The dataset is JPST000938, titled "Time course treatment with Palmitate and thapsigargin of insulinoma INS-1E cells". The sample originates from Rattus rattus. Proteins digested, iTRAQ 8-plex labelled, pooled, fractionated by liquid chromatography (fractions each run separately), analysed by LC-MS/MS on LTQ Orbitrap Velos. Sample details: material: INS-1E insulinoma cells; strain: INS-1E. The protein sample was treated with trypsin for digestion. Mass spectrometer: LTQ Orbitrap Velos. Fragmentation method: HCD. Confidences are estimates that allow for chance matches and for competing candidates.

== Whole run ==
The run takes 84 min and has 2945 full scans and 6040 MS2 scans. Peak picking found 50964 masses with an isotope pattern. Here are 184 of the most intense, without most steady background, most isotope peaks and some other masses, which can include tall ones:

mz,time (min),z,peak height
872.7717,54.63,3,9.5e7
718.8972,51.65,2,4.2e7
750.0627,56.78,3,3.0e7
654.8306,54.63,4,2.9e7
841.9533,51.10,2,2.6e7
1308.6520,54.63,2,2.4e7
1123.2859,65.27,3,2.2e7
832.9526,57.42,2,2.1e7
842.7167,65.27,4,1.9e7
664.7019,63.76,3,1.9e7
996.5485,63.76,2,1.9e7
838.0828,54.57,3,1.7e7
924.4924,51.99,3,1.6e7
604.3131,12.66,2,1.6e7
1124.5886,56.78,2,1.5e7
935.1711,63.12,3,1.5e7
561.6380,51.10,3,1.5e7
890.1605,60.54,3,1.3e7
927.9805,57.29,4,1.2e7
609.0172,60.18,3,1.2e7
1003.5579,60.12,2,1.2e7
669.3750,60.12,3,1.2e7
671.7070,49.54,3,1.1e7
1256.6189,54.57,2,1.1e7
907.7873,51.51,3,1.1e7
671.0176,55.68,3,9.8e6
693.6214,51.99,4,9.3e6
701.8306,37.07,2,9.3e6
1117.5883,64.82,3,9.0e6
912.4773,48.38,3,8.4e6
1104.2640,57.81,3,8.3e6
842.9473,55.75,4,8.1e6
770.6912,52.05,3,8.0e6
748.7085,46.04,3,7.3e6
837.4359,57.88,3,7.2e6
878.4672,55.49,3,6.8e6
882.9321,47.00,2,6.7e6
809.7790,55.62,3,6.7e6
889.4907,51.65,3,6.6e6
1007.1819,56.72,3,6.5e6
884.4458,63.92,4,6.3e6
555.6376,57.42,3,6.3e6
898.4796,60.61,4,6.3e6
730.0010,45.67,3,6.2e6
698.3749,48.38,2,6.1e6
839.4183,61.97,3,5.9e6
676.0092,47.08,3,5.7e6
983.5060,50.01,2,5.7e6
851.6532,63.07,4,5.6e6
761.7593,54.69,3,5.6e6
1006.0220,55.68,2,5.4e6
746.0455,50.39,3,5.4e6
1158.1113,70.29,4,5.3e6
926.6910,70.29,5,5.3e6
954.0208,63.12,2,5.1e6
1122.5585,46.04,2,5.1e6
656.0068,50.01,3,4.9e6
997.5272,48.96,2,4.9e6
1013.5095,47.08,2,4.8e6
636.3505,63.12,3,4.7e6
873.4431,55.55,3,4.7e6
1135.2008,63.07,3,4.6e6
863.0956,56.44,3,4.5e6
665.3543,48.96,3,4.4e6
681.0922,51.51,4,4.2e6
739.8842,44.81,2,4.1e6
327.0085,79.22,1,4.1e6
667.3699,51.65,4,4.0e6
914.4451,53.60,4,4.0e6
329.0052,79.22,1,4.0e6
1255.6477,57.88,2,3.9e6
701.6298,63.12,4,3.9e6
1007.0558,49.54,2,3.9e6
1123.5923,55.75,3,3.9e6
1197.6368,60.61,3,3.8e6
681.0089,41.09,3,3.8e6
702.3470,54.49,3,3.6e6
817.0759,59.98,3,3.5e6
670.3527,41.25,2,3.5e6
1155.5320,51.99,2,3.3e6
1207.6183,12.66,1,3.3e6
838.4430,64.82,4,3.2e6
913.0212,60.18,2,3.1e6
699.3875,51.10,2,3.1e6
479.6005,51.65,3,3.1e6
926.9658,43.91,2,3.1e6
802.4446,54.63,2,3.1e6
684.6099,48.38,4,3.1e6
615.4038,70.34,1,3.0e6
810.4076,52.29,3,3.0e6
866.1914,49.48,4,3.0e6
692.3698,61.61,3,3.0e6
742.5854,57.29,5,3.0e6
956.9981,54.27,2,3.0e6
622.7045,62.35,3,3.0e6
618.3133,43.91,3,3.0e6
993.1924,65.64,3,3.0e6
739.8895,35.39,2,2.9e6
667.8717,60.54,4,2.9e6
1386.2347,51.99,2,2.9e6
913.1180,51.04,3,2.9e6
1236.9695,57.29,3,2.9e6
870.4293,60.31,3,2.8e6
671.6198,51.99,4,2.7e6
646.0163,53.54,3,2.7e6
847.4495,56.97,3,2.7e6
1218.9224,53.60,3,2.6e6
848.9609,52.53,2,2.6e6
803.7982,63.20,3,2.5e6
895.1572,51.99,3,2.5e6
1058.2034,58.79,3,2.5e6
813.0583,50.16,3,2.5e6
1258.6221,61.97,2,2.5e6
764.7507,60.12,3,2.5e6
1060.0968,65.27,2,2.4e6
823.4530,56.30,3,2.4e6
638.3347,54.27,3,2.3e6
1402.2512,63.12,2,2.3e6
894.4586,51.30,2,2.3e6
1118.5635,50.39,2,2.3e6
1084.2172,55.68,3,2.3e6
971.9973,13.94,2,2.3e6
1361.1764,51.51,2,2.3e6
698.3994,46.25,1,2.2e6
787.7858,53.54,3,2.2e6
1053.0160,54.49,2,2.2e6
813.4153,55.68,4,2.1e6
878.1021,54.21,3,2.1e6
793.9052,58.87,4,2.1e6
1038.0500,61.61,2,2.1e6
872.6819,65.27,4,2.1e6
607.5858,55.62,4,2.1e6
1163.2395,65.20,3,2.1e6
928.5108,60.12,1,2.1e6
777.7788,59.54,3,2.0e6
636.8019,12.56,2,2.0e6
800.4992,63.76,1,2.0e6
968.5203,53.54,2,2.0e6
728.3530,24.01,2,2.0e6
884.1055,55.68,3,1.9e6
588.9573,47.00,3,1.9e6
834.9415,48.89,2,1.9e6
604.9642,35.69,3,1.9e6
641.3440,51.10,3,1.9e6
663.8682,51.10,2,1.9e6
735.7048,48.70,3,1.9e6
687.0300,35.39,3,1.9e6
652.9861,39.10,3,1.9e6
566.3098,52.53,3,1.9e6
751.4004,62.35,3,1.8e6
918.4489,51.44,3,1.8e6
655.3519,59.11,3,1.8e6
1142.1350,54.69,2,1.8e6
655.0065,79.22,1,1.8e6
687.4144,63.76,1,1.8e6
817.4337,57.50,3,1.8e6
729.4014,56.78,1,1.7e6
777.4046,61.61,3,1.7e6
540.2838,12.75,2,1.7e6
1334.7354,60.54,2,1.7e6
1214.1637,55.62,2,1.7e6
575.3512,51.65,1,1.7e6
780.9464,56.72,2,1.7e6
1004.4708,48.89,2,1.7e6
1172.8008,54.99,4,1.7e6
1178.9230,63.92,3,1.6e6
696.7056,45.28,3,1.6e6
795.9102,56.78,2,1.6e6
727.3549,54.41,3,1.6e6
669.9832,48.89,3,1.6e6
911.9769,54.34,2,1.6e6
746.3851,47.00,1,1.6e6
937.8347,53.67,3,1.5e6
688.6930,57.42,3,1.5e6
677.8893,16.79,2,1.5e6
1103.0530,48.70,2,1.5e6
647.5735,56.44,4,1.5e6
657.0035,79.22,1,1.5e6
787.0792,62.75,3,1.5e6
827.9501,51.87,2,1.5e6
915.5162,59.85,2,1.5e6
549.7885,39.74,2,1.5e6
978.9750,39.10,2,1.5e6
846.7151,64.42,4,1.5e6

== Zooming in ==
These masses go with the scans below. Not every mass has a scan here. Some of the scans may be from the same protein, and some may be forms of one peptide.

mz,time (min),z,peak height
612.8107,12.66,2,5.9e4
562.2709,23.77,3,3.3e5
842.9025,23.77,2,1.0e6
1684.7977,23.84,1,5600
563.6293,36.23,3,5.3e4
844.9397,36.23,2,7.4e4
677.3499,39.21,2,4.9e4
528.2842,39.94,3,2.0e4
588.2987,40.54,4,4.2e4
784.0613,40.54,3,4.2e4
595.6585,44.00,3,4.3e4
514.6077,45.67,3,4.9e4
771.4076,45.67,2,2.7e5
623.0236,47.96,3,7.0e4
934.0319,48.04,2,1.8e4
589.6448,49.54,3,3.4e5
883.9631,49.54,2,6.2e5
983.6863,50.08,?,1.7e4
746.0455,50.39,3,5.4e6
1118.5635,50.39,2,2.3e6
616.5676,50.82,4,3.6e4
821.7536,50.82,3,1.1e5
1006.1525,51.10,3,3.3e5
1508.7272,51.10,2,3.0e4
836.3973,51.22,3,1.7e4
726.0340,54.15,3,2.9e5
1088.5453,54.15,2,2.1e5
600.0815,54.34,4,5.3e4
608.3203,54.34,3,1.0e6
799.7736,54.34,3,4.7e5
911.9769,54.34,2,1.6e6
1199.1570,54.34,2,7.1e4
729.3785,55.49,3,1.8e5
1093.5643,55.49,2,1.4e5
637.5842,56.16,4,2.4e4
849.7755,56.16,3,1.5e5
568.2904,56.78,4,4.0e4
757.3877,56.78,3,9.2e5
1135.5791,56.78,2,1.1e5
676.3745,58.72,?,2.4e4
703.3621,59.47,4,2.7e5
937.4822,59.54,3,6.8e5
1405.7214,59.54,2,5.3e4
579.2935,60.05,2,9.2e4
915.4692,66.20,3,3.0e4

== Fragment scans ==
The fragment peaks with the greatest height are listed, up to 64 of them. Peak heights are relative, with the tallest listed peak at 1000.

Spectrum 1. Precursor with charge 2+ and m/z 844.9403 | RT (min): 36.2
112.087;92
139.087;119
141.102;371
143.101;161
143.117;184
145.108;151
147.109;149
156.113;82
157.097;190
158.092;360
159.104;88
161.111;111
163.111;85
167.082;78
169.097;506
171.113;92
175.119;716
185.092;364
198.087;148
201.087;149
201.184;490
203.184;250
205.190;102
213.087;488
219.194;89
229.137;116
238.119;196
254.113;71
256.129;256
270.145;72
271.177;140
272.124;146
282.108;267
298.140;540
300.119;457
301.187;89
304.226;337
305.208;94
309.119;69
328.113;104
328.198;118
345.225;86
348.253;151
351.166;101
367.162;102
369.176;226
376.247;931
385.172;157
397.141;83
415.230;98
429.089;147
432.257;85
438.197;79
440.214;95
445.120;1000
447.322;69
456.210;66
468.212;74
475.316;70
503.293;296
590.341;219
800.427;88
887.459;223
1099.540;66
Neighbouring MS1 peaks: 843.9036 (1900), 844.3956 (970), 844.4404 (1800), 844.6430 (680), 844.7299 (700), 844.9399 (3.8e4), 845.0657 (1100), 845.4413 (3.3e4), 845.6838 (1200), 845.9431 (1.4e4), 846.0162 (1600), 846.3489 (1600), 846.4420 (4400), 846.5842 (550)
Sequences that fit:
  [iTRAQ8plex]-AVDPDSPAEASGLR	firm, 99%
Source protein: Na(+)/H(+) exchange regulatory cofactor NHE-RF1 (Nherf1, Q9JJ19, Rattus norvegicus)
Fragment ions:
immonium R-NH3	112.087
y1-NH3	158.092
y1	175.119
internal-SPA-H2O	238.119
internal-AEA-H2O	254.113
internal-SPA	256.129
y2-NH3	271.177
internal-AEA	272.124
internal-PDS-H2O	282.108
internal-PAE	298.140
internal-PDS	300.119
whole tag	305.208
internal-DPD	328.113
y3-NH3	328.198
y3	345.225
a1	348.253
internal-PAEA	369.176
b1	376.247
internal-SPAE	385.172
y4-NH3	415.230
y4	432.257
a2	447.322
internal-PAEAS	456.210
internal-PDSPA	468.212
b2	475.316
y5	503.293
b3	590.341
y8	800.427
y9	887.459
y11	1099.540

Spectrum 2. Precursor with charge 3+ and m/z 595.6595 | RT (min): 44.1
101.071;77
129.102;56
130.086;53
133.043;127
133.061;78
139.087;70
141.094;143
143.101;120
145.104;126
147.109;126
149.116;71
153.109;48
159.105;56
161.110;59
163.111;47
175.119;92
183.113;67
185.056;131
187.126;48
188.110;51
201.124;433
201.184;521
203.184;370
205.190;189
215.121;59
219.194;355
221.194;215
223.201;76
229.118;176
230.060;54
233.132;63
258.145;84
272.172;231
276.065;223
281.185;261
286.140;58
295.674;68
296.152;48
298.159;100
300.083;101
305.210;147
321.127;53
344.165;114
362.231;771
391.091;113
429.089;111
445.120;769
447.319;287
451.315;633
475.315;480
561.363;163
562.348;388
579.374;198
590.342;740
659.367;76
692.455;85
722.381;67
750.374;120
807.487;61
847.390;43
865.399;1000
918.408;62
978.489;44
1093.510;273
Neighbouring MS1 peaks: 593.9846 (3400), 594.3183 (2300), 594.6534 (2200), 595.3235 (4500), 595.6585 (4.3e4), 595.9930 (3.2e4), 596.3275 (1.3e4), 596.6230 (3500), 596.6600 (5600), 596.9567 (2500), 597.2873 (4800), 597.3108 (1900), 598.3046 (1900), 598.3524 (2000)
Sequences that fit:
  [iTRAQ8plex]-GLDC[Carbamidomethyl]DIDIQK[iTRAQ8plex]	firm, 99%
Source protein: Tyrosine-protein phosphatase non-receptor type 6 (Ptpn6, P81718, Rattus norvegicus)
Fragment ions:
immonium Q	101.071
immonium C(cam)	133.043
internal-LD-CO	201.124
internal-LD	229.118
internal-DC[Carbamidomethyl]	276.065
whole tag	305.210
b1	362.231
internal-DC[Carbamidomethyl]D	391.091
a2	447.319
y1	451.315
b2	475.315
y2-H2O	561.363
a3	562.348
y2	579.374
b3	590.342
y3	692.455
a4	722.381
b4	750.374
y4	807.487
b5-H2O	847.390
b5	865.399
b6	978.489
b7	1093.510

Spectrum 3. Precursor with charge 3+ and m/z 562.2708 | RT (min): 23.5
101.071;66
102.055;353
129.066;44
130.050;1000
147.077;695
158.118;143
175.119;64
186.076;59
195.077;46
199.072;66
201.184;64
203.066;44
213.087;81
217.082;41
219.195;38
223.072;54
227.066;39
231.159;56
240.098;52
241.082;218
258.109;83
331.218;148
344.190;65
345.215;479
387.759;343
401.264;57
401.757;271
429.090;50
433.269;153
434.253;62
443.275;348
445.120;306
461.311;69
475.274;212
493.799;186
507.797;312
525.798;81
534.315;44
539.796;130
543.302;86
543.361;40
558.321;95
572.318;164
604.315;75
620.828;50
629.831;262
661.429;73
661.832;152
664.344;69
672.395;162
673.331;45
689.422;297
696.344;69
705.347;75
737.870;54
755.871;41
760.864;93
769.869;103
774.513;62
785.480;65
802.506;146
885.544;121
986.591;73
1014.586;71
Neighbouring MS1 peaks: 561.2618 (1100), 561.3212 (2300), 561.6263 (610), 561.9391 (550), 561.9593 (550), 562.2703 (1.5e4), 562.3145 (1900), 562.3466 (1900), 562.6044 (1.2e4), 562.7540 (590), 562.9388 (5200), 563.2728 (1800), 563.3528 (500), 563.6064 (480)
Sequences that fit:
  [iTRAQ8plex]-RVEIM[Oxidation]EEDSEQ	firm, 99%
Source protein: Ubiquitin carboxyl-terminal hydrolase (Usp14, Q5U2N2, Rattus norvegicus)
Fragment ions:
immonium Q	101.071
immonium E	102.055
y1-H2O	129.066
y1-NH3	130.050
y1	147.077
internal-SE-H2O	199.072
internal-DS	203.066
internal-SE	217.082
b1(2+)	231.159
y2-H2O	258.109
b3(2+)	345.215
b4(2+)	401.757
b1	461.311
b5(2+)	475.274
b6(2+)	539.796
b2-NH3	543.361
b7(2+)	604.315
a3	661.429
b8(2+)	661.832
b3-NH3	672.395
b3	689.422
b9-H2O(2+)	696.344
b9(2+)	705.347
b10-H2O(2+)	760.864
b10(2+)	769.869
a4	774.513
b4-NH3	785.480
b4	802.506
b5-CH4SO	885.544
b6-CH4SO	1014.586

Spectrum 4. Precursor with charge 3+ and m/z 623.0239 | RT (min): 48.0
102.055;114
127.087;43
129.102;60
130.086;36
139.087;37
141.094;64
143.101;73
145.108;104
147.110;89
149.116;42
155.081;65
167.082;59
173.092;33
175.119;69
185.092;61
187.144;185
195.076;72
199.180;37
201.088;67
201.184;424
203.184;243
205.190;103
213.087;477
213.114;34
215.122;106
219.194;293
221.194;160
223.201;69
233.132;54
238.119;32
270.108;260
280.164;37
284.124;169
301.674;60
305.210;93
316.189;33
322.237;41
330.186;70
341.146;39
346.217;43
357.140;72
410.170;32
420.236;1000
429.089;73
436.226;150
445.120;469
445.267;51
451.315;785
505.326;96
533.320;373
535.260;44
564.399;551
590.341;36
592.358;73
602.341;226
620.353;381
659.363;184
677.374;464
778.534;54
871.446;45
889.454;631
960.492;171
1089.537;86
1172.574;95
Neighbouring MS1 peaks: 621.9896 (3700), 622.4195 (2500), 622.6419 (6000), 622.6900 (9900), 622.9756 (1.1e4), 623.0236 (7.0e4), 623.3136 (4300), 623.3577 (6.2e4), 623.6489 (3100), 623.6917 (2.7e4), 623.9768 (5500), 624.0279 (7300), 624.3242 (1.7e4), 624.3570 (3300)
Sequences that fit:
  [iTRAQ8plex]-DLSGPDAETLLK[iTRAQ8plex]	firm, 99%
Source protein: Tyrosine-protein phosphatase non-receptor type 6 (Ptpn6, P81718, Rattus norvegicus)
Fragment ions:
immonium E	102.055
internal-GP-CO	127.087
internal-GP	155.081
internal-AE-CO	173.092
internal-PD-CO	185.092
internal-AE	201.088
internal-PD	213.087
internal-GPD	270.108
internal-PDA	284.124
whole tag	305.210
internal-GPDA	341.146
internal-SGPD	357.140
b1	420.236
y1	451.315
a2	505.326
b2	533.320
y2	564.399
a3	592.358
b3-H2O	602.341
b3	620.353
b4-H2O	659.363
b4	677.374
y4	778.534
b6-H2O	871.446
b6	889.454
b7	960.492
b8	1089.537
b9-H2O	1172.574

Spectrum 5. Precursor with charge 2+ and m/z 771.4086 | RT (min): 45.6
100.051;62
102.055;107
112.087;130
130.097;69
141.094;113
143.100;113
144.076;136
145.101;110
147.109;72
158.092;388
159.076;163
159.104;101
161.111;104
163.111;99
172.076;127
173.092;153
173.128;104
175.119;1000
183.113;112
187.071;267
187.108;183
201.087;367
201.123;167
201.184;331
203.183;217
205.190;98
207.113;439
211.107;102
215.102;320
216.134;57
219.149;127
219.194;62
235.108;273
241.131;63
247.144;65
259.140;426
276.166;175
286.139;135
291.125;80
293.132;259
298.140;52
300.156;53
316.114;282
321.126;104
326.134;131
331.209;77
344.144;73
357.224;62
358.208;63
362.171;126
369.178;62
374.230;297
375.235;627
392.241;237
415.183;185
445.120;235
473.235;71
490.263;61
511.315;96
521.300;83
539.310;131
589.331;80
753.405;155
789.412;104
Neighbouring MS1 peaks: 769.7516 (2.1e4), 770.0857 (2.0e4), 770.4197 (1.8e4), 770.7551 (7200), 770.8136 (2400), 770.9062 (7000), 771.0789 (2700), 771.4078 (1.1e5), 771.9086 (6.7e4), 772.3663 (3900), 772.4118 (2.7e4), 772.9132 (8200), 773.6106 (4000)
Sequences that fit:
  [iTRAQ8plex]-SFVDAEVDVTR	firm, 99%
Source protein: Parafibromin (Cdc73, Q4V8C8, Rattus norvegicus)
Fragment ions:
immonium E	102.055
immonium R-NH3	112.087
y1-NH3	158.092
y1	175.119
y2-NH3	259.140
y2	276.166
internal-VDA	286.139
internal-AEV	300.156
internal-DAE	316.114
internal-EVD-H2O	326.134
internal-EVD	344.144
y3-H2O	357.224
y3-NH3	358.208
internal-FVD	362.171
y3	375.235
b1	392.241
internal-VDAE	415.183
y4-NH3	473.235
y4	490.263
a2	511.315
b2-H2O	521.300
b2	539.310
y5	589.331
b4	753.405
y7	789.412

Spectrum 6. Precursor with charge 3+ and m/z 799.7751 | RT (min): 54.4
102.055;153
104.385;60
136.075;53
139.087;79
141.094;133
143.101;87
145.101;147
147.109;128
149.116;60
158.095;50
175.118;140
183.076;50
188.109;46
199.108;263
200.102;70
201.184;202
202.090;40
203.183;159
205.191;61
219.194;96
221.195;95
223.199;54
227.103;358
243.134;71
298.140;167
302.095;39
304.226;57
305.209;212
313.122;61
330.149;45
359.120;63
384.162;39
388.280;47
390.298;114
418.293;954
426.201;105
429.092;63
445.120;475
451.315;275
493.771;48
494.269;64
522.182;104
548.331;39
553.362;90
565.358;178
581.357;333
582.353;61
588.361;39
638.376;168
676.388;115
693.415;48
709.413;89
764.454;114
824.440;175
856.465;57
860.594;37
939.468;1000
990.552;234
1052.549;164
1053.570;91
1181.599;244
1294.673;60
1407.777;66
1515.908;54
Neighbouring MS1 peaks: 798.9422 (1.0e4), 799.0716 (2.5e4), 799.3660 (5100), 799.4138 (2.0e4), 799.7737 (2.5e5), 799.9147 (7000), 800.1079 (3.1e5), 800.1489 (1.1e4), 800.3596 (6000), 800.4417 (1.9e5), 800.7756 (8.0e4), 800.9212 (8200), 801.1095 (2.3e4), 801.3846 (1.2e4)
Sequences that fit:
  [iTRAQ8plex]-IYGADDIELLPEAQNK[iTRAQ8plex]	firm, 99%
Source protein: C-1-tetrahydrofolate synthase, cytoplasmic (Mthfd1, P27653, Rattus norvegicus)
Fragment ions:
immonium E	102.055
immonium Y	136.075
internal-PE-CO	199.108
internal-AQ	200.102
internal-PE	227.103
internal-IE	243.134
internal-PEA	298.140
internal-ADD	302.095
whole tag	305.209
internal-GADD	359.120
a1	390.298
b1	418.293
internal-PEAQ	426.201
y1	451.315
y2-NH3	548.331
a2	553.362
y2	565.358
b2	581.357
b2+i	582.353
b3	638.376
y3-NH3	676.388
y3	693.415
b4	709.413
y4	764.454
b5	824.440
b6	939.468
y6	990.552
b7	1052.549
b7+i	1053.570
b8	1181.599
b9	1294.673

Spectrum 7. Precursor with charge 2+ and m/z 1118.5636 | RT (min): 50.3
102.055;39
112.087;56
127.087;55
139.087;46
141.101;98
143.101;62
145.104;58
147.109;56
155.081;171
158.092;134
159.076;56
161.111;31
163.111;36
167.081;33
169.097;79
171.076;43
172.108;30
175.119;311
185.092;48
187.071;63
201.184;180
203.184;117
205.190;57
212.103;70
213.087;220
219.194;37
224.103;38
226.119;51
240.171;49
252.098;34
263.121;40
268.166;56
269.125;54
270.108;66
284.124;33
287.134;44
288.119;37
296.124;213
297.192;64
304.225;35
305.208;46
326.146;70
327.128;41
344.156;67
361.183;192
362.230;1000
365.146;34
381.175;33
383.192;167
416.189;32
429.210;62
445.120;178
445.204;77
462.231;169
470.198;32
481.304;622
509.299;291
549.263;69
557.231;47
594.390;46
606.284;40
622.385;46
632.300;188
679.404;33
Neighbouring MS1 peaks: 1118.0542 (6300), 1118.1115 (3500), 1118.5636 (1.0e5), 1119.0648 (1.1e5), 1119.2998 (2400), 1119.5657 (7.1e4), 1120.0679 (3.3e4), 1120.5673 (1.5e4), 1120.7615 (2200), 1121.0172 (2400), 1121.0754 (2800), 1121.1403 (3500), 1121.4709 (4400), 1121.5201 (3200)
Sequences that fit:
  [iTRAQ8plex]-GFIGPGIDVPAPDM[Oxidation]STGER	good, 90%
Source protein: Glutamate dehydrogenase 1, mitochondrial (Glud1, P10860, Rattus norvegicus)
Fragment ions:
immonium E	102.055
immonium R-NH3	112.087
internal-GP-CO	127.087
internal-PA-CO	141.101
internal-GP	155.081
y1-NH3	158.092
internal-TG	159.076
internal-PA	169.097
y1	175.119
internal-PD-CO	185.092
internal-GE	187.071
internal-GPG	212.103
internal-PD	213.087
internal-IGP	268.166
internal-TGE-H2O	270.108
internal-APD	284.124
y2-NH3	287.134
internal-TGE	288.119
whole tag	305.208
y3-NH3	344.156
y3	361.183
b1	362.230
internal-PAPD	381.175
internal-PGID	383.192
y4-NH3	445.204
y4	462.231
a2	481.304
b2	509.299
y5	549.263
a3	594.390
b3	622.385
y6-CH4SO	632.300
b4	679.404

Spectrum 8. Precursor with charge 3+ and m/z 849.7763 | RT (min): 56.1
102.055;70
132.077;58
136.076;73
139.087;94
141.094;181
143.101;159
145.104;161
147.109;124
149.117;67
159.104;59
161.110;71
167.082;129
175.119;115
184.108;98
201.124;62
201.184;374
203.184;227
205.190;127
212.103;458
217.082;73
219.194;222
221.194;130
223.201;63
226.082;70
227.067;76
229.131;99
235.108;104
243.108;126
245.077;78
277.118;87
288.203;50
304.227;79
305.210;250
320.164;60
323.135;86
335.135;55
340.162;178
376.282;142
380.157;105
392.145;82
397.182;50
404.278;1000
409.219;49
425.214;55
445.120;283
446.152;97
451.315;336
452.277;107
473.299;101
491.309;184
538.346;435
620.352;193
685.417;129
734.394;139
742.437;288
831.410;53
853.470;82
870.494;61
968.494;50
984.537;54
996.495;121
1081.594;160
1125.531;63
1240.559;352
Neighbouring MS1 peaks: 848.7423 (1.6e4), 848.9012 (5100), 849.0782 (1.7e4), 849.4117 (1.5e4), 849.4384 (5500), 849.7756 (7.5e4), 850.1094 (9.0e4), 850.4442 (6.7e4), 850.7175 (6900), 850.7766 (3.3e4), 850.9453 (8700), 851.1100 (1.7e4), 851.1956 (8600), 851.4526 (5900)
Sequences that fit:
  [iTRAQ8plex]-VSENDFEDLLPNQGFSK[iTRAQ8plex]	firm, 99%
Source protein: Cyclin-G-associated kinase (Gak, P97874, Rattus norvegicus)
Fragment ions:
immonium E	102.055
internal-PN-CO	184.108
internal-PN	212.103
internal-SE	217.082
internal-ED-H2O	227.067
internal-FS	235.108
internal-NQ	243.108
internal-ED	245.077
internal-FE	277.118
whole tag	305.210
internal-PNQ	340.162
a1	376.282
internal-DFE	392.145
internal-PNQG	397.182
b1	404.278
internal-SEND	446.152
y1	451.315
b2-H2O	473.299
b2	491.309
y2	538.346
b3	620.352
y3	685.417
b4	734.394
y4	742.437
b5-H2O	831.410
y5-NH3	853.470
y5	870.494
a6	968.494
y6	984.537
b6	996.495
y7	1081.594
b7	1125.531
b8	1240.559

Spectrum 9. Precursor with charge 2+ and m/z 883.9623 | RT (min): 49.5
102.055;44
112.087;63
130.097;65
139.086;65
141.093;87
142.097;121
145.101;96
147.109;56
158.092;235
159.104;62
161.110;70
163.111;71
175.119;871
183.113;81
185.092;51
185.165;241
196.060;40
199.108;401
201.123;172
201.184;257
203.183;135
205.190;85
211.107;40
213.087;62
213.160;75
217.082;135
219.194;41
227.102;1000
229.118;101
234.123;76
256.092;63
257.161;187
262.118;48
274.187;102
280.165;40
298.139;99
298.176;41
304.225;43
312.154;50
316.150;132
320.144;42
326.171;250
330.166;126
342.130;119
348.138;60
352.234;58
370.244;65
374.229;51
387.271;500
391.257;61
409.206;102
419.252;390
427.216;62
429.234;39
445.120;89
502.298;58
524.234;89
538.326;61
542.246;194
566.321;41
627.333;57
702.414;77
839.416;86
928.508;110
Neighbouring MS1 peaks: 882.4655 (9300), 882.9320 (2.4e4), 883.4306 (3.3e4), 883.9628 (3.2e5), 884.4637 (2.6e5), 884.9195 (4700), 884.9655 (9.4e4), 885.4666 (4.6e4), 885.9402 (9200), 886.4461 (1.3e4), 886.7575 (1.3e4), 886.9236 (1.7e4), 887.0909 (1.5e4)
Sequences that fit:
  [iTRAQ8plex]-NFGTDPEVTDLVR	firm, 99%
Source protein: Carboxypeptidase D (Cpd, Q9JHW1, Rattus norvegicus)
Fragment ions:
immonium E	102.055
immonium R-NH3	112.087
y1-NH3	158.092
y1	175.119
y2-NH3	257.161
y2	274.187
internal-VTD-H2O	298.139
internal-EVT-H2O	312.154
internal-VTD	316.150
internal-PEV	326.171
internal-EVT	330.166
internal-DPE	342.130
y3-NH3	370.244
y3	387.271
a1	391.257
b1	419.252
internal-PEVT	427.216
internal-VTDL	429.234
y4	502.298
a2	538.326
internal-PEVTD	542.246
b2	566.321
y6	702.414
b5	839.416
y8	928.508

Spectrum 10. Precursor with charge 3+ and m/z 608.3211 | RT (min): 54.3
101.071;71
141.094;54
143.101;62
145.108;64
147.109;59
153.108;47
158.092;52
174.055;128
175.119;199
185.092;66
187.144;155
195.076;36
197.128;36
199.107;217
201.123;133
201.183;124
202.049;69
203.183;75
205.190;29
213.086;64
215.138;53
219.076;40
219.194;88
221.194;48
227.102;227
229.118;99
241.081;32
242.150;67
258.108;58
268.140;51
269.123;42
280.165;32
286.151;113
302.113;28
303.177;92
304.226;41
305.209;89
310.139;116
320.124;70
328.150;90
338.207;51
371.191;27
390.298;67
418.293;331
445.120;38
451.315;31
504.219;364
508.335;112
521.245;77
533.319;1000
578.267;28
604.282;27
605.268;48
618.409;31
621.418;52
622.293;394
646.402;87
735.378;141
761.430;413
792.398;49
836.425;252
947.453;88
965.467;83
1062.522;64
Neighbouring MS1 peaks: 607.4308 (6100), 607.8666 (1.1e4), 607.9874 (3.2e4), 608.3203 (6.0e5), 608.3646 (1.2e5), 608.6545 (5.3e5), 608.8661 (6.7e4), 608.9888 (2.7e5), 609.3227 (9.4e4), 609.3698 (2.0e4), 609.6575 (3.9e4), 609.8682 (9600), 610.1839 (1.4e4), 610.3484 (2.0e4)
Sequences that fit:
  [iTRAQ8plex]-LDIDPETITW[Dioxidation]QR	good, 90%
Source protein: C-1-tetrahydrofolate synthase, cytoplasmic (Mthfd1, P27653, Rattus norvegicus)
Fragment ions:
immonium Q	101.071
y1-NH3	158.092
y1	175.119
internal-DP-CO	185.092
internal-TI-CO	187.144
internal-TI-H2O	197.128
internal-PE-CO	199.107
internal-DI-CO	201.123
internal-DP	213.086
internal-TI	215.138
internal-PE	227.102
internal-DI	229.118
y2-NH3	286.151
internal-TW[Dioxidation]-H2O	302.113
y2	303.177
whole tag	305.209
internal-PET-H2O	310.139
internal-TW[Dioxidation]	320.124
internal-PET	328.150
a1	390.298
b1	418.293
y3-NH3	504.219
y3	521.245
b2	533.319
y4-H2O	604.282
y4-NH3	605.268
a3	618.409
y4	622.293
b3	646.402
y5	735.378
b4	761.430
y6	836.425
y7-H2O	947.453
y7	965.467
y8	1062.522

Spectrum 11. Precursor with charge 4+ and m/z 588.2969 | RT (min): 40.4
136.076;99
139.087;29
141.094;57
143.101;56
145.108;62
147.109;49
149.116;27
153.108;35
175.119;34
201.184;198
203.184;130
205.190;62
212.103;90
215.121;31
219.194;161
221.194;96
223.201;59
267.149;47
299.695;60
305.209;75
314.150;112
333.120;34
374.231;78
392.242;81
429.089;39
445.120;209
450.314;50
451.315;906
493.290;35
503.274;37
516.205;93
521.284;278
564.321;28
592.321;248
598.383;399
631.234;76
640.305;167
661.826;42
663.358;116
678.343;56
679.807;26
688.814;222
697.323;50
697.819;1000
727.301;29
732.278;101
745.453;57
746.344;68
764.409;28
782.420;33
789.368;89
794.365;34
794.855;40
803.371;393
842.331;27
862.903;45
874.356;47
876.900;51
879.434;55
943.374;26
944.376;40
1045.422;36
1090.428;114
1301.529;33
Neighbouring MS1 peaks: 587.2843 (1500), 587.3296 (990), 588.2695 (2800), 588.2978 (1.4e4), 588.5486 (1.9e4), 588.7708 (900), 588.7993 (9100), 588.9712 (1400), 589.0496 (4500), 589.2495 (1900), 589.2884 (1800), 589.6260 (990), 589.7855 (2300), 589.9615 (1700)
Sequences that fit:
  [iTRAQ8plex]-SEAATDREDDPNFFK[iTRAQ8plex]	firm, 99%
Source protein: Glutamate dehydrogenase 1, mitochondrial (Glud1, P10860, Rattus norvegicus)
Fragment ions:
internal-PN	212.103
y2(2+)	299.695
whole tag	305.209
b1	392.242
y1	451.315
a2	493.290
b2-H2O	503.274
internal-DRED	516.205
b2	521.284
a3	564.321
b3	592.321
y2	598.383
b9(2+)	640.305
b4	663.358
b10-H2O(2+)	688.814
b10(2+)	697.819
y3	745.453
b11(2+)	746.344
b5	764.409
b12-H2O(2+)	794.365
b12-NH3(2+)	794.855
b12(2+)	803.371
b13(2+)	876.900
b6	879.434

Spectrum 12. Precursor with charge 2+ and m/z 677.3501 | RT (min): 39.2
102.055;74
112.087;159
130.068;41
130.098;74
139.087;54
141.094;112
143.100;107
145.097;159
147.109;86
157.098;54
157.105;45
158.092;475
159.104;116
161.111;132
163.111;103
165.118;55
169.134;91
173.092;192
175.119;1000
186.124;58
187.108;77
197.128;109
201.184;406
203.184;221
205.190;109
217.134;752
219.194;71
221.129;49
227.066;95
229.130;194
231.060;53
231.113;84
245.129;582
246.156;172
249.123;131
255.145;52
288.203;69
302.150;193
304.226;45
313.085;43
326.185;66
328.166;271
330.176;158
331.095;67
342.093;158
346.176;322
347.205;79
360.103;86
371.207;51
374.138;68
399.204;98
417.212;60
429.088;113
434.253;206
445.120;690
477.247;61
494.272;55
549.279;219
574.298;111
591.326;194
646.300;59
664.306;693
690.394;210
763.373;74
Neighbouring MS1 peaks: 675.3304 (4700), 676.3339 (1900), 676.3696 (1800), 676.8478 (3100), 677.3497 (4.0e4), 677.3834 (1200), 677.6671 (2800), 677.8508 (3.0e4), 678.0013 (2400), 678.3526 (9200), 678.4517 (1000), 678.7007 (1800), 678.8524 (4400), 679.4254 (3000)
Sequences that fit:
  [iTRAQ8plex]-EDDVPFTAR	firm, 99%
Source protein: GATOR complex protein NPRL3 (Nprl3, A0A8I6AV56, Rattus norvegicus)
Fragment ions:
immonium E	102.055
immonium R-NH3	112.087
y1-H2O	157.105
y1-NH3	158.092
y1	175.119
y2-NH3	229.130
y2	246.156
internal-PFT-H2O	328.166
y3-NH3	330.176
internal-PFT	346.176
y3	347.205
internal-PFTA	417.212
b1	434.253
y4-NH3	477.247
y4	494.272
b2	549.279
y5-NH3	574.298
y5	591.326
b3-H2O	646.300
b3	664.306
y6	690.394
b4	763.373

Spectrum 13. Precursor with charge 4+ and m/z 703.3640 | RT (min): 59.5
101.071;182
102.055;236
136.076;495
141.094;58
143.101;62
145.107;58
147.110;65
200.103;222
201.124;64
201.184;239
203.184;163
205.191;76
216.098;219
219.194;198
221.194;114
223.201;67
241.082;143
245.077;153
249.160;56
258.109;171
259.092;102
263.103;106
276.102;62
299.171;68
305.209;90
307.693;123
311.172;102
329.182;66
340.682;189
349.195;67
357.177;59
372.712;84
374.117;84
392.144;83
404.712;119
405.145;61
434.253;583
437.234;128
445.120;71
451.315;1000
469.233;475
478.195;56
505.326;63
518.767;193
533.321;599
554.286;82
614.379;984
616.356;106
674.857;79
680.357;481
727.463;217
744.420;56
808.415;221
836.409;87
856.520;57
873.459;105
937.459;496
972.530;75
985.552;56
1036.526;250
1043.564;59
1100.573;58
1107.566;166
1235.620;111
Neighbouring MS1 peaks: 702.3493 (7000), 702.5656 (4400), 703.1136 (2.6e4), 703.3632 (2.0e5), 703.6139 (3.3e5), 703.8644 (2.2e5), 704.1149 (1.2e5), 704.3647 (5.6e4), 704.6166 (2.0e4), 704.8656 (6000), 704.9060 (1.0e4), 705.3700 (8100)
Sequences that fit:
  [iTRAQ8plex]-EVM[Oxidation]QEVAQLSQFDEELYK[iTRAQ8plex]	firm, 99%
Source protein: Serine--tRNA ligase, cytoplasmic (Sars1, Q6P799, Rattus norvegicus)
Fragment ions:
immonium Q	101.071
immonium E	102.055
immonium Y	136.076
internal-AQ	200.103
internal-LS	201.124
internal-SQ	216.098
internal-EE-H2O	241.082
internal-DE	245.077
internal-QE	258.109
internal-EE	259.092
internal-FD	263.103
internal-M[Oxidation]Q	276.102
internal-VAQ	299.171
whole tag	305.209
y2(2+)	307.693
internal-QLS-H2O	311.172
internal-QLS	329.182
internal-QEV	357.177
internal-DEE	374.117
internal-FDE	392.144
internal-M[Oxidation]QE	405.145
b1	434.253
y1	451.315
internal-SQFD	478.195
a2	505.326
b2	533.321
y2	614.379
b3-CH4SO	616.356
b3	680.357
y3	727.463
b4-CH4SO	744.420
b4	808.415
b5-CH4SO	873.459
b5	937.459
b6-CH4SO	972.530
y5	985.552
b6	1036.526
b7-CH4SO	1043.564
y6	1100.573
b7	1107.566
b8	1235.620

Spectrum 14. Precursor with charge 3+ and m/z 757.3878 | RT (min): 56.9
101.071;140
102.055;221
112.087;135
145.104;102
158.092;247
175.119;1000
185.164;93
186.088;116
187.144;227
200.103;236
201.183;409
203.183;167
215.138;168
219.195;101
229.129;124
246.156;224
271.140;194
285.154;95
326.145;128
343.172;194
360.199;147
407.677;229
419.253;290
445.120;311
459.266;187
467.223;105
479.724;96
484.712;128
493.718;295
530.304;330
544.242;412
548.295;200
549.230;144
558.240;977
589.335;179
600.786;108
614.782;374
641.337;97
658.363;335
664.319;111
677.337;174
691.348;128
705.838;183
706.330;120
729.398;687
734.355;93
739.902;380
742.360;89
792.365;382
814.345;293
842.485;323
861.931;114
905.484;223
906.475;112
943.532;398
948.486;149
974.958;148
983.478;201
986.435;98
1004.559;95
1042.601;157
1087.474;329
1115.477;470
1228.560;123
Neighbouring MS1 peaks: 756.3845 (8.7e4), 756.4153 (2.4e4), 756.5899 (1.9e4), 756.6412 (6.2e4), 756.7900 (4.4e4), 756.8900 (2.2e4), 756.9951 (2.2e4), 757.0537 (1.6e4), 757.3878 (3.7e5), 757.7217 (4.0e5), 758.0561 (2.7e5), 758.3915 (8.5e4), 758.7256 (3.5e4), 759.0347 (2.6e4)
Sequences that fit:
  [iTRAQ8plex]-NEEDATELVTLAQAVNAR with a sodium ion in place of a proton (+21.982 Da); the site is not settled	good, 90%
Source protein: Ubiquitin-like modifier-activating enzyme 1 (Uba1, Q5U300, Rattus norvegicus)
Fragment ions:
immonium Q	101.071
immonium E	102.055
immonium R-NH3	112.087
y1-NH3	158.092
y1	175.119
internal-NA	186.088
internal-TL-CO	187.144
internal-AQ	200.103
internal-TL	215.138
y2-NH3	229.129
y2	246.156
internal-AQA	271.140
internal-AVN	285.154
y3-NH3	343.172
y3	360.199
b1	419.253
y4	459.266
y5	530.304
b2	548.295
y6-NH3	641.337
y6	658.363
b3	677.337
y7	729.398
b4	814.345
y8	842.485
y16(2+)	861.931
y9	943.532
b6	986.435
y10	1042.601
a7	1087.474
b7	1115.477
b8	1228.560

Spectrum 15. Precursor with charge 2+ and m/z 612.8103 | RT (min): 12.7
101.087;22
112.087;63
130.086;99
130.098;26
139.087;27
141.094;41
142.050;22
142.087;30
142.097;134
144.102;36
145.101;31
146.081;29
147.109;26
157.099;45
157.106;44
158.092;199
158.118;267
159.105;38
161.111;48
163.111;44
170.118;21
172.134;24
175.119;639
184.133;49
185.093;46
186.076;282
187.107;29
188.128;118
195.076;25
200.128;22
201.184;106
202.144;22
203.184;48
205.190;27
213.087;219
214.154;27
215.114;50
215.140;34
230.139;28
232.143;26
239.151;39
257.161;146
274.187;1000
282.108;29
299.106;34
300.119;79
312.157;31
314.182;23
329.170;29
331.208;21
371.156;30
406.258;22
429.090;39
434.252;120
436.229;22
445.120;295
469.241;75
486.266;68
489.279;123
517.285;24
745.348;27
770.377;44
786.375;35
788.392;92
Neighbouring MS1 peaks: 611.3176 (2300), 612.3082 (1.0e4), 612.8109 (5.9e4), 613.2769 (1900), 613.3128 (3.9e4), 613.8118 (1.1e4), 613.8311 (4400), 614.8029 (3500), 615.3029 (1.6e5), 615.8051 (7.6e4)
Sequences that fit: unidentified

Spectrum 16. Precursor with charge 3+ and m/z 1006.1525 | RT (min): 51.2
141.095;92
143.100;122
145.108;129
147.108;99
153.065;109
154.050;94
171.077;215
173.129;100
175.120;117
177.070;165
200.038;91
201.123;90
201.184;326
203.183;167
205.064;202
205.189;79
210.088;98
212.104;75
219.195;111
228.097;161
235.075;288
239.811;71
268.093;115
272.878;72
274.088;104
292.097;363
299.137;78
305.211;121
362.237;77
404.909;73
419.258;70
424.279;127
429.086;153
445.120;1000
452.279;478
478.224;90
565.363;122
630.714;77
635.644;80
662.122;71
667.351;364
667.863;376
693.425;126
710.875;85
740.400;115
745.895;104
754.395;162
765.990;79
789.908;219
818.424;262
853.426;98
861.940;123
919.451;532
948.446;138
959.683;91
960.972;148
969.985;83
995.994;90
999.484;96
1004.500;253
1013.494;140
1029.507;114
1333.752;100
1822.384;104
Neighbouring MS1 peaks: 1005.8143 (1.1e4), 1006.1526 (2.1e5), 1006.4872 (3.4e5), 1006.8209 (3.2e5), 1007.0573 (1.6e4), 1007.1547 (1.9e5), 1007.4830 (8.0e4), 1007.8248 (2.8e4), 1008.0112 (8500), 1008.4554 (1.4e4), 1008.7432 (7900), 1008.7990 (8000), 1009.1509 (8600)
Sequences that fit:
  [iTRAQ8plex]-FLQGRPSQDSSAGSDTSLEGATSM[Oxidation]GLP	good, 90%
Source protein: NAD(+) hydrolase SARM1 (Sarm1, D3ZUM2, Rattus norvegicus)
Fragment ions:
internal-SM[Oxidation]G-H2O	274.088
internal-SM[Oxidation]G	292.097
whole tag	305.211
a1	424.279
b1	452.279
b2	565.363
b9(2+)	667.351
b9(2+)+i	667.863
b3	693.425
b10(2+)	710.875
b11-NH3(2+)	745.895
b11(2+)	754.395
b12(2+)	789.908
b13(2+)	818.424
b14-NH3(2+)	853.426
b14(2+)	861.940
b15(2+)	919.451
b16-H2O(2+)	960.972
b16(2+)	969.985
b17-H2O(2+)	1004.500
b17(2+)	1013.494

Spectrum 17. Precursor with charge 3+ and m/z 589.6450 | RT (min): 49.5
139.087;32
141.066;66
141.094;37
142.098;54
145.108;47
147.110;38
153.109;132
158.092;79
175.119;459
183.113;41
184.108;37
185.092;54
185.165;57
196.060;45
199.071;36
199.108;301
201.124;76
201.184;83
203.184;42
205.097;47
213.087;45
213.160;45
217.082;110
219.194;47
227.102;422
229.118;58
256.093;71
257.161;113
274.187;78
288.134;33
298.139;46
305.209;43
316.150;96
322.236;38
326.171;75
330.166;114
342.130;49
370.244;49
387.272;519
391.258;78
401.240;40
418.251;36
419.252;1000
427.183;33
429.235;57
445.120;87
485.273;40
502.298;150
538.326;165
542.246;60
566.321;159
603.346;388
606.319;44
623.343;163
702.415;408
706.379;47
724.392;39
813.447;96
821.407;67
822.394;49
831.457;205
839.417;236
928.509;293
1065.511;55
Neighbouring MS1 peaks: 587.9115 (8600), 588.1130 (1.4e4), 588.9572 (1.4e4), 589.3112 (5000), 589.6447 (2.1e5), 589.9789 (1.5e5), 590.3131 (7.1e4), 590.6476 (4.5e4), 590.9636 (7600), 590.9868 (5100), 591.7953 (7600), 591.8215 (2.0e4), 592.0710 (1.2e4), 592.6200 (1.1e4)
Same neutral mass as scan 9, at another charge and at about the same time. Recurring here: scan 9's b2, b5, y1, y2, y3, y4, y6 and y8.
Sequences that fit:
  [iTRAQ8plex]-NFGTDPEVTDLVR	firm, 99%
Source protein: Carboxypeptidase D (Cpd, Q9JHW1, Rattus norvegicus)
Fragment ions:
y1-NH3	158.092
y1	175.119
internal-VT-H2O	183.113
internal-DP-CO	185.092
internal-LV-CO	185.165
internal-TD-H2O	199.071
internal-PE-CO	199.108
internal-VT	201.124
internal-FG	205.097
internal-DP	213.087
internal-LV	213.160
internal-TD	217.082
internal-PE	227.102
internal-EV	229.118
y2-NH3	257.161
y2	274.187
internal-VTD-H2O	298.139
whole tag	305.209
internal-VTD	316.150
internal-PEV	326.171
internal-EVT	330.166
internal-DPE	342.130
y3-NH3	370.244
y3	387.272
a1	391.258
b1	419.252
internal-VTDL	429.235
y4-NH3	485.273
y4	502.298
a2	538.326
internal-PEVTD	542.246
b2	566.321
y5	603.346
b3-NH3	606.319
b3	623.343
y6	702.415
b4-H2O	706.379
b4	724.392
y7-H2O	813.447
b5-H2O	821.407
b5-NH3	822.394
y7	831.457
b5	839.417
y8	928.509
b7	1065.511

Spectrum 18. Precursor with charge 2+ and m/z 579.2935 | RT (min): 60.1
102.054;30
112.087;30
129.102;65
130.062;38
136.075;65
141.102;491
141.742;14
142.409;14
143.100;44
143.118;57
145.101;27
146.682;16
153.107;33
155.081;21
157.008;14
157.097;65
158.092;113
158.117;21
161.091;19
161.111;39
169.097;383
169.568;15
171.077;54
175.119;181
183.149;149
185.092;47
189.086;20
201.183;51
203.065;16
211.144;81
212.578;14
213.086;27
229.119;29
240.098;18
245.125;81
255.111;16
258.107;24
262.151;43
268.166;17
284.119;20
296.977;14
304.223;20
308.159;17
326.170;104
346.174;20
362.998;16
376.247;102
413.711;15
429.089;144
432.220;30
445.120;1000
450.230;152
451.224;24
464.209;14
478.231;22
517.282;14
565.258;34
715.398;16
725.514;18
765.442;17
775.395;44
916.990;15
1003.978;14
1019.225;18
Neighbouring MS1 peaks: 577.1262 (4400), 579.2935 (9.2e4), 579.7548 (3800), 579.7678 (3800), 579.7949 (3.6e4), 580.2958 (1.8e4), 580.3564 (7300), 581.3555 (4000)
Sequences that fit: no confident match

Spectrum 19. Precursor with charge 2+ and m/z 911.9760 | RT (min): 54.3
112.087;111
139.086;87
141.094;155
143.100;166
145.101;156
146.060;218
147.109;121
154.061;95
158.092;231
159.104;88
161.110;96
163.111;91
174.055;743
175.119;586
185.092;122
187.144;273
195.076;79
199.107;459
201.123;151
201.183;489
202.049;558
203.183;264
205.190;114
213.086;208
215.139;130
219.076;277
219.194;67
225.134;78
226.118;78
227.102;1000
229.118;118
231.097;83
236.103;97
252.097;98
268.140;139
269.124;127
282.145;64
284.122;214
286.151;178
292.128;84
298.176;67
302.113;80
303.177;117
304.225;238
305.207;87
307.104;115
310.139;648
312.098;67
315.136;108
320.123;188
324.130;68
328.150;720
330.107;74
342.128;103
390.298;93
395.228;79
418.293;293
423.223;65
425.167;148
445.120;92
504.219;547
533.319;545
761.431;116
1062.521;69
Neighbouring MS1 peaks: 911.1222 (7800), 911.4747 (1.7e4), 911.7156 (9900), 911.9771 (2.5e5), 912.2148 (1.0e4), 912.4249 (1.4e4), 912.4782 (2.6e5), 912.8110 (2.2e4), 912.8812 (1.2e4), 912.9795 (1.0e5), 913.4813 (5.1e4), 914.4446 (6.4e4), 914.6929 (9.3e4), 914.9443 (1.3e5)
Sequences that fit:
  [iTRAQ8plex]-LDIDPETITW[Dioxidation]QR	tentative, 40%
Source protein: C-1-tetrahydrofolate synthase, cytoplasmic (Mthfd1, P27653, Rattus norvegicus), if the peptide is right
Fragment ions:
immonium R-NH3	112.087
y1-NH3	158.092
y1	175.119
y2-NH3	286.151
y2	303.177
whole tag	305.207
internal-PET-H2O	310.139
internal-PET	328.150
internal-DPE	342.128
a1	390.298
b1	418.293
y3-NH3	504.219
b2	533.319
b4	761.431
y8	1062.521

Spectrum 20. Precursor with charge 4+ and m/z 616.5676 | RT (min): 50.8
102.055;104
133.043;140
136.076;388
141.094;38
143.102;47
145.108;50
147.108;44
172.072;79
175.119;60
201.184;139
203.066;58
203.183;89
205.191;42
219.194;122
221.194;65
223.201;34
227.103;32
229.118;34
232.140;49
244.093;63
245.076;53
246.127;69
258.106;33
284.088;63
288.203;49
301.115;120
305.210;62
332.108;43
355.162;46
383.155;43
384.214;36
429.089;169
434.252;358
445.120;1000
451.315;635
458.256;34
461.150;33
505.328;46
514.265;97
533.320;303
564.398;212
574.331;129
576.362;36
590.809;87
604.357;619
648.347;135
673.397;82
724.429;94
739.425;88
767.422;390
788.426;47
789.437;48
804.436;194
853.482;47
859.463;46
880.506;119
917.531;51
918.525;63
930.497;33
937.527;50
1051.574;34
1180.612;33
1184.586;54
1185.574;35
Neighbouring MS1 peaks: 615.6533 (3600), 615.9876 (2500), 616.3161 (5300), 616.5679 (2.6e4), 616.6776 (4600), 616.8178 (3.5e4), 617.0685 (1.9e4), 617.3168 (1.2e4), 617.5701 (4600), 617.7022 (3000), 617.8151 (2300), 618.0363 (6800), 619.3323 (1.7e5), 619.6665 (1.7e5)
Sequences that fit:
  [iTRAQ8plex]-EVAYLGNEVSDEEC[Carbamidomethyl]LK[iTRAQ8plex]	firm, 99%
Source protein: N-acylneuraminate cytidylyltransferase (Cmas, P69060, Rattus norvegicus)
Fragment ions:
immonium E	102.055
immonium C(cam)	133.043
immonium Y	136.076
internal-GN	172.072
internal-SD	203.066
internal-EV	229.118
internal-NE	244.093
internal-DE	245.076
internal-GNE	301.115
whole tag	305.210
internal-SDE	332.108
b1	434.252
y1	451.315
internal-SDEE	461.150
a2	505.328
b2	533.320
y2	564.398
a3	576.362
b3	604.357
y3	724.429
a4	739.425
b4	767.422
y4	853.482
b5	880.506
b6	937.527
b7	1051.574
b8	1180.612
y7	1184.586
y7+i	1185.574

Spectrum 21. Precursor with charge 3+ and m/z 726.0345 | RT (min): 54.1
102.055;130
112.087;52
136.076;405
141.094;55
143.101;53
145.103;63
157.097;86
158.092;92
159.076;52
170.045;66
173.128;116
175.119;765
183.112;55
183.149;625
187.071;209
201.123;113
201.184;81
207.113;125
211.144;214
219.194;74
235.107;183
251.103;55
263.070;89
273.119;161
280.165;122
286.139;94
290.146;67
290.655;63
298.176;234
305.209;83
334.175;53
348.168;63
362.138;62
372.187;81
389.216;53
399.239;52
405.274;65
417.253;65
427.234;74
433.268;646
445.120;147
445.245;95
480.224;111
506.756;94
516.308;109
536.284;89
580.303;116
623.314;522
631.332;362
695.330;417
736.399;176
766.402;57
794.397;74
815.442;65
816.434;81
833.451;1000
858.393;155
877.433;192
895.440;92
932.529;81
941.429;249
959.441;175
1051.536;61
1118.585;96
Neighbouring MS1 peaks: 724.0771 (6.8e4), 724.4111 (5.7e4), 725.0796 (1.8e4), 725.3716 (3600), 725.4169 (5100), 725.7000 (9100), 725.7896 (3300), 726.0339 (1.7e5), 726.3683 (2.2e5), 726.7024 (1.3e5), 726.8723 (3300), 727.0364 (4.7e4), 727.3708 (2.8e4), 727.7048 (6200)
Sequences that fit:
  [iTRAQ8plex]-QM[Oxidation]DYTVGEVPISFVDR	firm, 99%
Source protein: Dolichol-phosphate mannosyltransferase subunit 1 (Dpm1, A6JXN5, Rattus norvegicus)
Fragment ions:
immonium E	102.055
immonium R-NH3	112.087
immonium Y	136.076
internal-VG	157.097
y1-NH3	158.092
internal-GE-CO	159.076
internal-TV-CO	173.128
y1	175.119
internal-TV-H2O	183.112
internal-PI-CO	183.149
internal-GE	187.071
internal-TV	201.123
internal-SF-CO	207.113
internal-PI	211.144
internal-SF	235.107
internal-M[Oxidation]D	263.070
y2-NH3	273.119
internal-PIS-H2O	280.165
internal-VGE	286.139
y2	290.146
internal-PIS	298.176
whole tag	305.209
internal-SFV	334.175
y3-NH3	372.187
y3	389.216
a1	405.274
b1	433.268
internal-PISF	445.245
b2-CH4SO	516.308
y4	536.284
b2	580.303
y5	623.314
b3-CH4SO	631.332
b3	695.330
y6	736.399
b4-CH4SO	794.397
y7-H2O	815.442
y7-NH3	816.434
y7	833.451
b4	858.393
b5-CH4SO	895.440
y8	932.529
b5-H2O	941.429
b5	959.441
b7-CH4SO	1051.536
y10	1118.585

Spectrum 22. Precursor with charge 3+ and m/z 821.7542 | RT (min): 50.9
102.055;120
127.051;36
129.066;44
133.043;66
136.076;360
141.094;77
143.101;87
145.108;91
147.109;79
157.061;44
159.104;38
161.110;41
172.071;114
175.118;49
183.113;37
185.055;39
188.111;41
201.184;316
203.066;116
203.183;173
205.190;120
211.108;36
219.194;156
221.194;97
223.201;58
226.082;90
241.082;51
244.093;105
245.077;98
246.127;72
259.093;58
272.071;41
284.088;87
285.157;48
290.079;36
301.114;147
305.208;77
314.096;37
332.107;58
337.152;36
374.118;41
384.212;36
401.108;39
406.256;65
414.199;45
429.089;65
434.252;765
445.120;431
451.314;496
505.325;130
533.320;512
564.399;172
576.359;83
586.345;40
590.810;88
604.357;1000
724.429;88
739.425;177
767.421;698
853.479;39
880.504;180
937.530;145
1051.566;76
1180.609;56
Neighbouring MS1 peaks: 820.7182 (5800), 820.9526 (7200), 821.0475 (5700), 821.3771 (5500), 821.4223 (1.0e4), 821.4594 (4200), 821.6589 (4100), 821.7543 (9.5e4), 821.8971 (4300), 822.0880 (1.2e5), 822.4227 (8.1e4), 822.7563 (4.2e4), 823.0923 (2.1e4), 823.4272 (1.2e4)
The same neutral mass as scan 20, in a different charge state and at about the same time. Shared peaks include that scan's b4, b5, b6, b7, b8, y1, y2 and y3.
Sequences that fit:
  [iTRAQ8plex]-EVAYLGNEVSDEEC[Carbamidomethyl]LK[iTRAQ8plex]	firm, 99%
Source protein: N-acylneuraminate cytidylyltransferase (Cmas, P69060, Rattus norvegicus)
Fragment ions:
immonium E	102.055
immonium C(cam)	133.043
immonium Y	136.076
internal-GN	172.071
internal-SD-H2O	185.055
internal-SD	203.066
internal-NE-H2O	226.082
internal-EE-H2O	241.082
internal-NE	244.093
internal-DE	245.077
internal-EE	259.093
internal-EC[Carbamidomethyl]-H2O	272.071
internal-LGN	285.157
internal-EC[Carbamidomethyl]	290.079
internal-GNE	301.114
whole tag	305.208
internal-SDE-H2O	314.096
internal-SDE	332.107
internal-DEE	374.118
a1	406.256
internal-LGNE	414.199
b1	434.252
y1	451.314
a2	505.325
b2	533.320
y2	564.399
a3	576.359
b3-H2O	586.345
b3	604.357
y3	724.429
a4	739.425
b4	767.421
b5	880.504
b6	937.530
b7	1051.566
b8	1180.609

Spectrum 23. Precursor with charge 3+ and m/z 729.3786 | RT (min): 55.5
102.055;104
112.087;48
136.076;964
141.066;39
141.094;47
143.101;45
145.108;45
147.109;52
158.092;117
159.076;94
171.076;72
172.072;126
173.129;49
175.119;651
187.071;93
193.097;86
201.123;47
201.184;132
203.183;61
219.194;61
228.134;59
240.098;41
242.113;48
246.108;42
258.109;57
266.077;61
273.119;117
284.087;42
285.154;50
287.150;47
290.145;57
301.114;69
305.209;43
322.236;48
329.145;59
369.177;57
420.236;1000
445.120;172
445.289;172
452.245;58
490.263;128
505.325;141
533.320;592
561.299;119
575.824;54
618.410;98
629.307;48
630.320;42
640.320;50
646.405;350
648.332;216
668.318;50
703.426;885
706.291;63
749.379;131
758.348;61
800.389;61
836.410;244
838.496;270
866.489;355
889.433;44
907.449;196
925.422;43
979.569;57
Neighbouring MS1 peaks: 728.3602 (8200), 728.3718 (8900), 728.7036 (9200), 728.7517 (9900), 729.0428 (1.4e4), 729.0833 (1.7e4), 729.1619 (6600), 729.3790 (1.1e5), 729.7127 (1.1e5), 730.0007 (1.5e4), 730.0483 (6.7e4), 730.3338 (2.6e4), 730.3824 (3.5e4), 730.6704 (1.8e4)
Sequences that fit:
  [iTRAQ8plex]-DLLGYLNGEASTSASIDR	firm, 99%
Source protein: Parafibromin (Cdc73, Q4V8C8, Rattus norvegicus)
Fragment ions:
immonium E	102.055
immonium R-NH3	112.087
immonium Y	136.076
internal-AS-H2O	141.066
y1-NH3	158.092
internal-AS	159.076
internal-NG	172.072
internal-SI-CO	173.129
y1	175.119
internal-GE	187.071
internal-SI	201.123
internal-LN	228.134
internal-GEA-H2O	240.098
internal-SAS	246.108
internal-GEA	258.109
y2-NH3	273.119
internal-LNG	285.154
y2	290.145
internal-NGE	301.114
whole tag	305.209
b1	420.236
y4	490.263
a2	505.325
b2	533.320
y5	561.299
a3	618.410
y6-H2O	630.320
b3	646.405
y6	648.332
b4	703.426
y7	749.379
y8	836.410
a5	838.496
b5	866.489
y9-H2O	889.433
y9	907.449
b6	979.569

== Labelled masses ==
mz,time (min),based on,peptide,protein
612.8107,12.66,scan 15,unlabelled,-
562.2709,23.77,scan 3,[iTRAQ8plex]-RVEIM[Oxidation]EEDSEQ,Usp14
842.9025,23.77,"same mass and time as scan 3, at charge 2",[iTRAQ8plex]-RVEIM[Oxidation]EEDSEQ,Usp14
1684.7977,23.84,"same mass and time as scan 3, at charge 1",[iTRAQ8plex]-RVEIM[Oxidation]EEDSEQ,Usp14
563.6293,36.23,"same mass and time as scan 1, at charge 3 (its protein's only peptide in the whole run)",[iTRAQ8plex]-AVDPDSPAEASGLR,Nherf1 (rests on one peptide)
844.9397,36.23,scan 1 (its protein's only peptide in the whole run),[iTRAQ8plex]-AVDPDSPAEASGLR,Nherf1 (rests on one peptide)
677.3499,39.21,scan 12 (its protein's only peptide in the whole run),[iTRAQ8plex]-EDDVPFTAR,Nprl3 (rests on one peptide)
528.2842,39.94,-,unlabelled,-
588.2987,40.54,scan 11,[iTRAQ8plex]-SEAATDREDDPNFFK[iTRAQ8plex],Glud1
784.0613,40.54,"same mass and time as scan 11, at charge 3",[iTRAQ8plex]-SEAATDREDDPNFFK[iTRAQ8plex],Glud1
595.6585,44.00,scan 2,[iTRAQ8plex]-GLDC[Carbamidomethyl]DIDIQK[iTRAQ8plex],Ptpn6
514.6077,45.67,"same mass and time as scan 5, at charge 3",[iTRAQ8plex]-SFVDAEVDVTR,Cdc73
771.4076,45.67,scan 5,[iTRAQ8plex]-SFVDAEVDVTR,Cdc73
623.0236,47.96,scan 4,[iTRAQ8plex]-DLSGPDAETLLK[iTRAQ8plex],Ptpn6
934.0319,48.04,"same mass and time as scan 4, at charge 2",[iTRAQ8plex]-DLSGPDAETLLK[iTRAQ8plex],Ptpn6
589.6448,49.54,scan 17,[iTRAQ8plex]-NFGTDPEVTDLVR,Cpd
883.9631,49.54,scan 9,[iTRAQ8plex]-NFGTDPEVTDLVR,Cpd
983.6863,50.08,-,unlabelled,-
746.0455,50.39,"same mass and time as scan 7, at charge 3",[iTRAQ8plex]-GFIGPGIDVPAPDM[Oxidation]STGER,Glud1
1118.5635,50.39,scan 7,[iTRAQ8plex]-GFIGPGIDVPAPDM[Oxidation]STGER,Glud1
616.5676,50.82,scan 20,[iTRAQ8plex]-EVAYLGNEVSDEEC[Carbamidomethyl]LK[iTRAQ8plex],Cmas
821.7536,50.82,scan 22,[iTRAQ8plex]-EVAYLGNEVSDEEC[Carbamidomethyl]LK[iTRAQ8plex],Cmas
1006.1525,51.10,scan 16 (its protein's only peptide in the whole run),[iTRAQ8plex]-FLQGRPSQDSSAGSDTSLEGATSM[Oxidation]GLP,Sarm1 (rests on one peptide)
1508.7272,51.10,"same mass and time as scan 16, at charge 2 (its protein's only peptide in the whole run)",[iTRAQ8plex]-FLQGRPSQDSSAGSDTSLEGATSM[Oxidation]GLP,Sarm1 (rests on one peptide)
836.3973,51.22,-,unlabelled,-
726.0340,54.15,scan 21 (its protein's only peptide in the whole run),[iTRAQ8plex]-QM[Oxidation]DYTVGEVPISFVDR,Dpm1 (rests on one peptide)
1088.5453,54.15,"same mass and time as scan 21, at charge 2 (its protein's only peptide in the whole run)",[iTRAQ8plex]-QM[Oxidation]DYTVGEVPISFVDR,Dpm1 (rests on one peptide)
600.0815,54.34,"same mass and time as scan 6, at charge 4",[iTRAQ8plex]-IYGADDIELLPEAQNK[iTRAQ8plex],Mthfd1
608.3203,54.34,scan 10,[iTRAQ8plex]-LDIDPETITW[Dioxidation]QR,Mthfd1
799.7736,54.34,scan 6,[iTRAQ8plex]-IYGADDIELLPEAQNK[iTRAQ8plex],Mthfd1
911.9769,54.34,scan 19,[iTRAQ8plex]-LDIDPETITW[Dioxidation]QR (only a guess),"Mthfd1, if the peptide is right"
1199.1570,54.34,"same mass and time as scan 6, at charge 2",[iTRAQ8plex]-IYGADDIELLPEAQNK[iTRAQ8plex],Mthfd1
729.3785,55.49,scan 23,[iTRAQ8plex]-DLLGYLNGEASTSASIDR,Cdc73
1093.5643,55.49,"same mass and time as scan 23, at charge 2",[iTRAQ8plex]-DLLGYLNGEASTSASIDR,Cdc73
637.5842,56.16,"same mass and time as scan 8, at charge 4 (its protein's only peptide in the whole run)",[iTRAQ8plex]-VSENDFEDLLPNQGFSK[iTRAQ8plex],Gak (rests on one peptide)
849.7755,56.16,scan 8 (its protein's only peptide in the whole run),[iTRAQ8plex]-VSENDFEDLLPNQGFSK[iTRAQ8plex],Gak (rests on one peptide)
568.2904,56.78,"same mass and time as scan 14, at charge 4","[iTRAQ8plex]-NEEDATELVTLAQAVNAR plus a sodium ion in place of a proton (+21.982 Da), site not determined",Uba1
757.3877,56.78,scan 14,"[iTRAQ8plex]-NEEDATELVTLAQAVNAR and a sodium ion in place of a proton (+21.982 Da), position not fixed by the fragments",Uba1
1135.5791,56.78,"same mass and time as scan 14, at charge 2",[iTRAQ8plex]-NEEDATELVTLAQAVNAR with a sodium ion in place of a proton (+21.982 Da) (unlocalised),Uba1
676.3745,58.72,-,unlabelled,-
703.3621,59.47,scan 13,[iTRAQ8plex]-EVM[Oxidation]QEVAQLSQFDEELYK[iTRAQ8plex],Sars1
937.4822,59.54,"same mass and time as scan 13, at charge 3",[iTRAQ8plex]-EVM[Oxidation]QEVAQLSQFDEELYK[iTRAQ8plex],Sars1
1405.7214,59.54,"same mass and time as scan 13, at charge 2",[iTRAQ8plex]-EVM[Oxidation]QEVAQLSQFDEELYK[iTRAQ8plex],Sars1
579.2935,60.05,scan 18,unlabelled,-
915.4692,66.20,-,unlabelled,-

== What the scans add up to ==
- Scans 2 and 4: 2 peptides of Tyrosine-protein phosphatase non-receptor type 6 (Ptpn6, P81718, Rattus norvegicus). These scans cover residues 10-21 and 479-488 of its 613 residues.
- Scans 5 and 23: 2 peptides of Parafibromin (Cdc73, Q4V8C8, Rattus norvegicus). These scans cover residues 93-110 and 212-222 of its 531 residues.
- Scans 6 and 10: 2 peptides of C-1-tetrahydrofolate synthase, cytoplasmic (Mthfd1, P27653, Rattus norvegicus). These scans cover residues 521-532 and 833-848 of its 935 residues. Scan 19 may belong here too.
- Scans 7 and 11: 2 peptides of Glutamate dehydrogenase 1, mitochondrial (Glud1, P10860, Rattus norvegicus). These scans cover residues 54-68 and 213-231 of its 558 residues.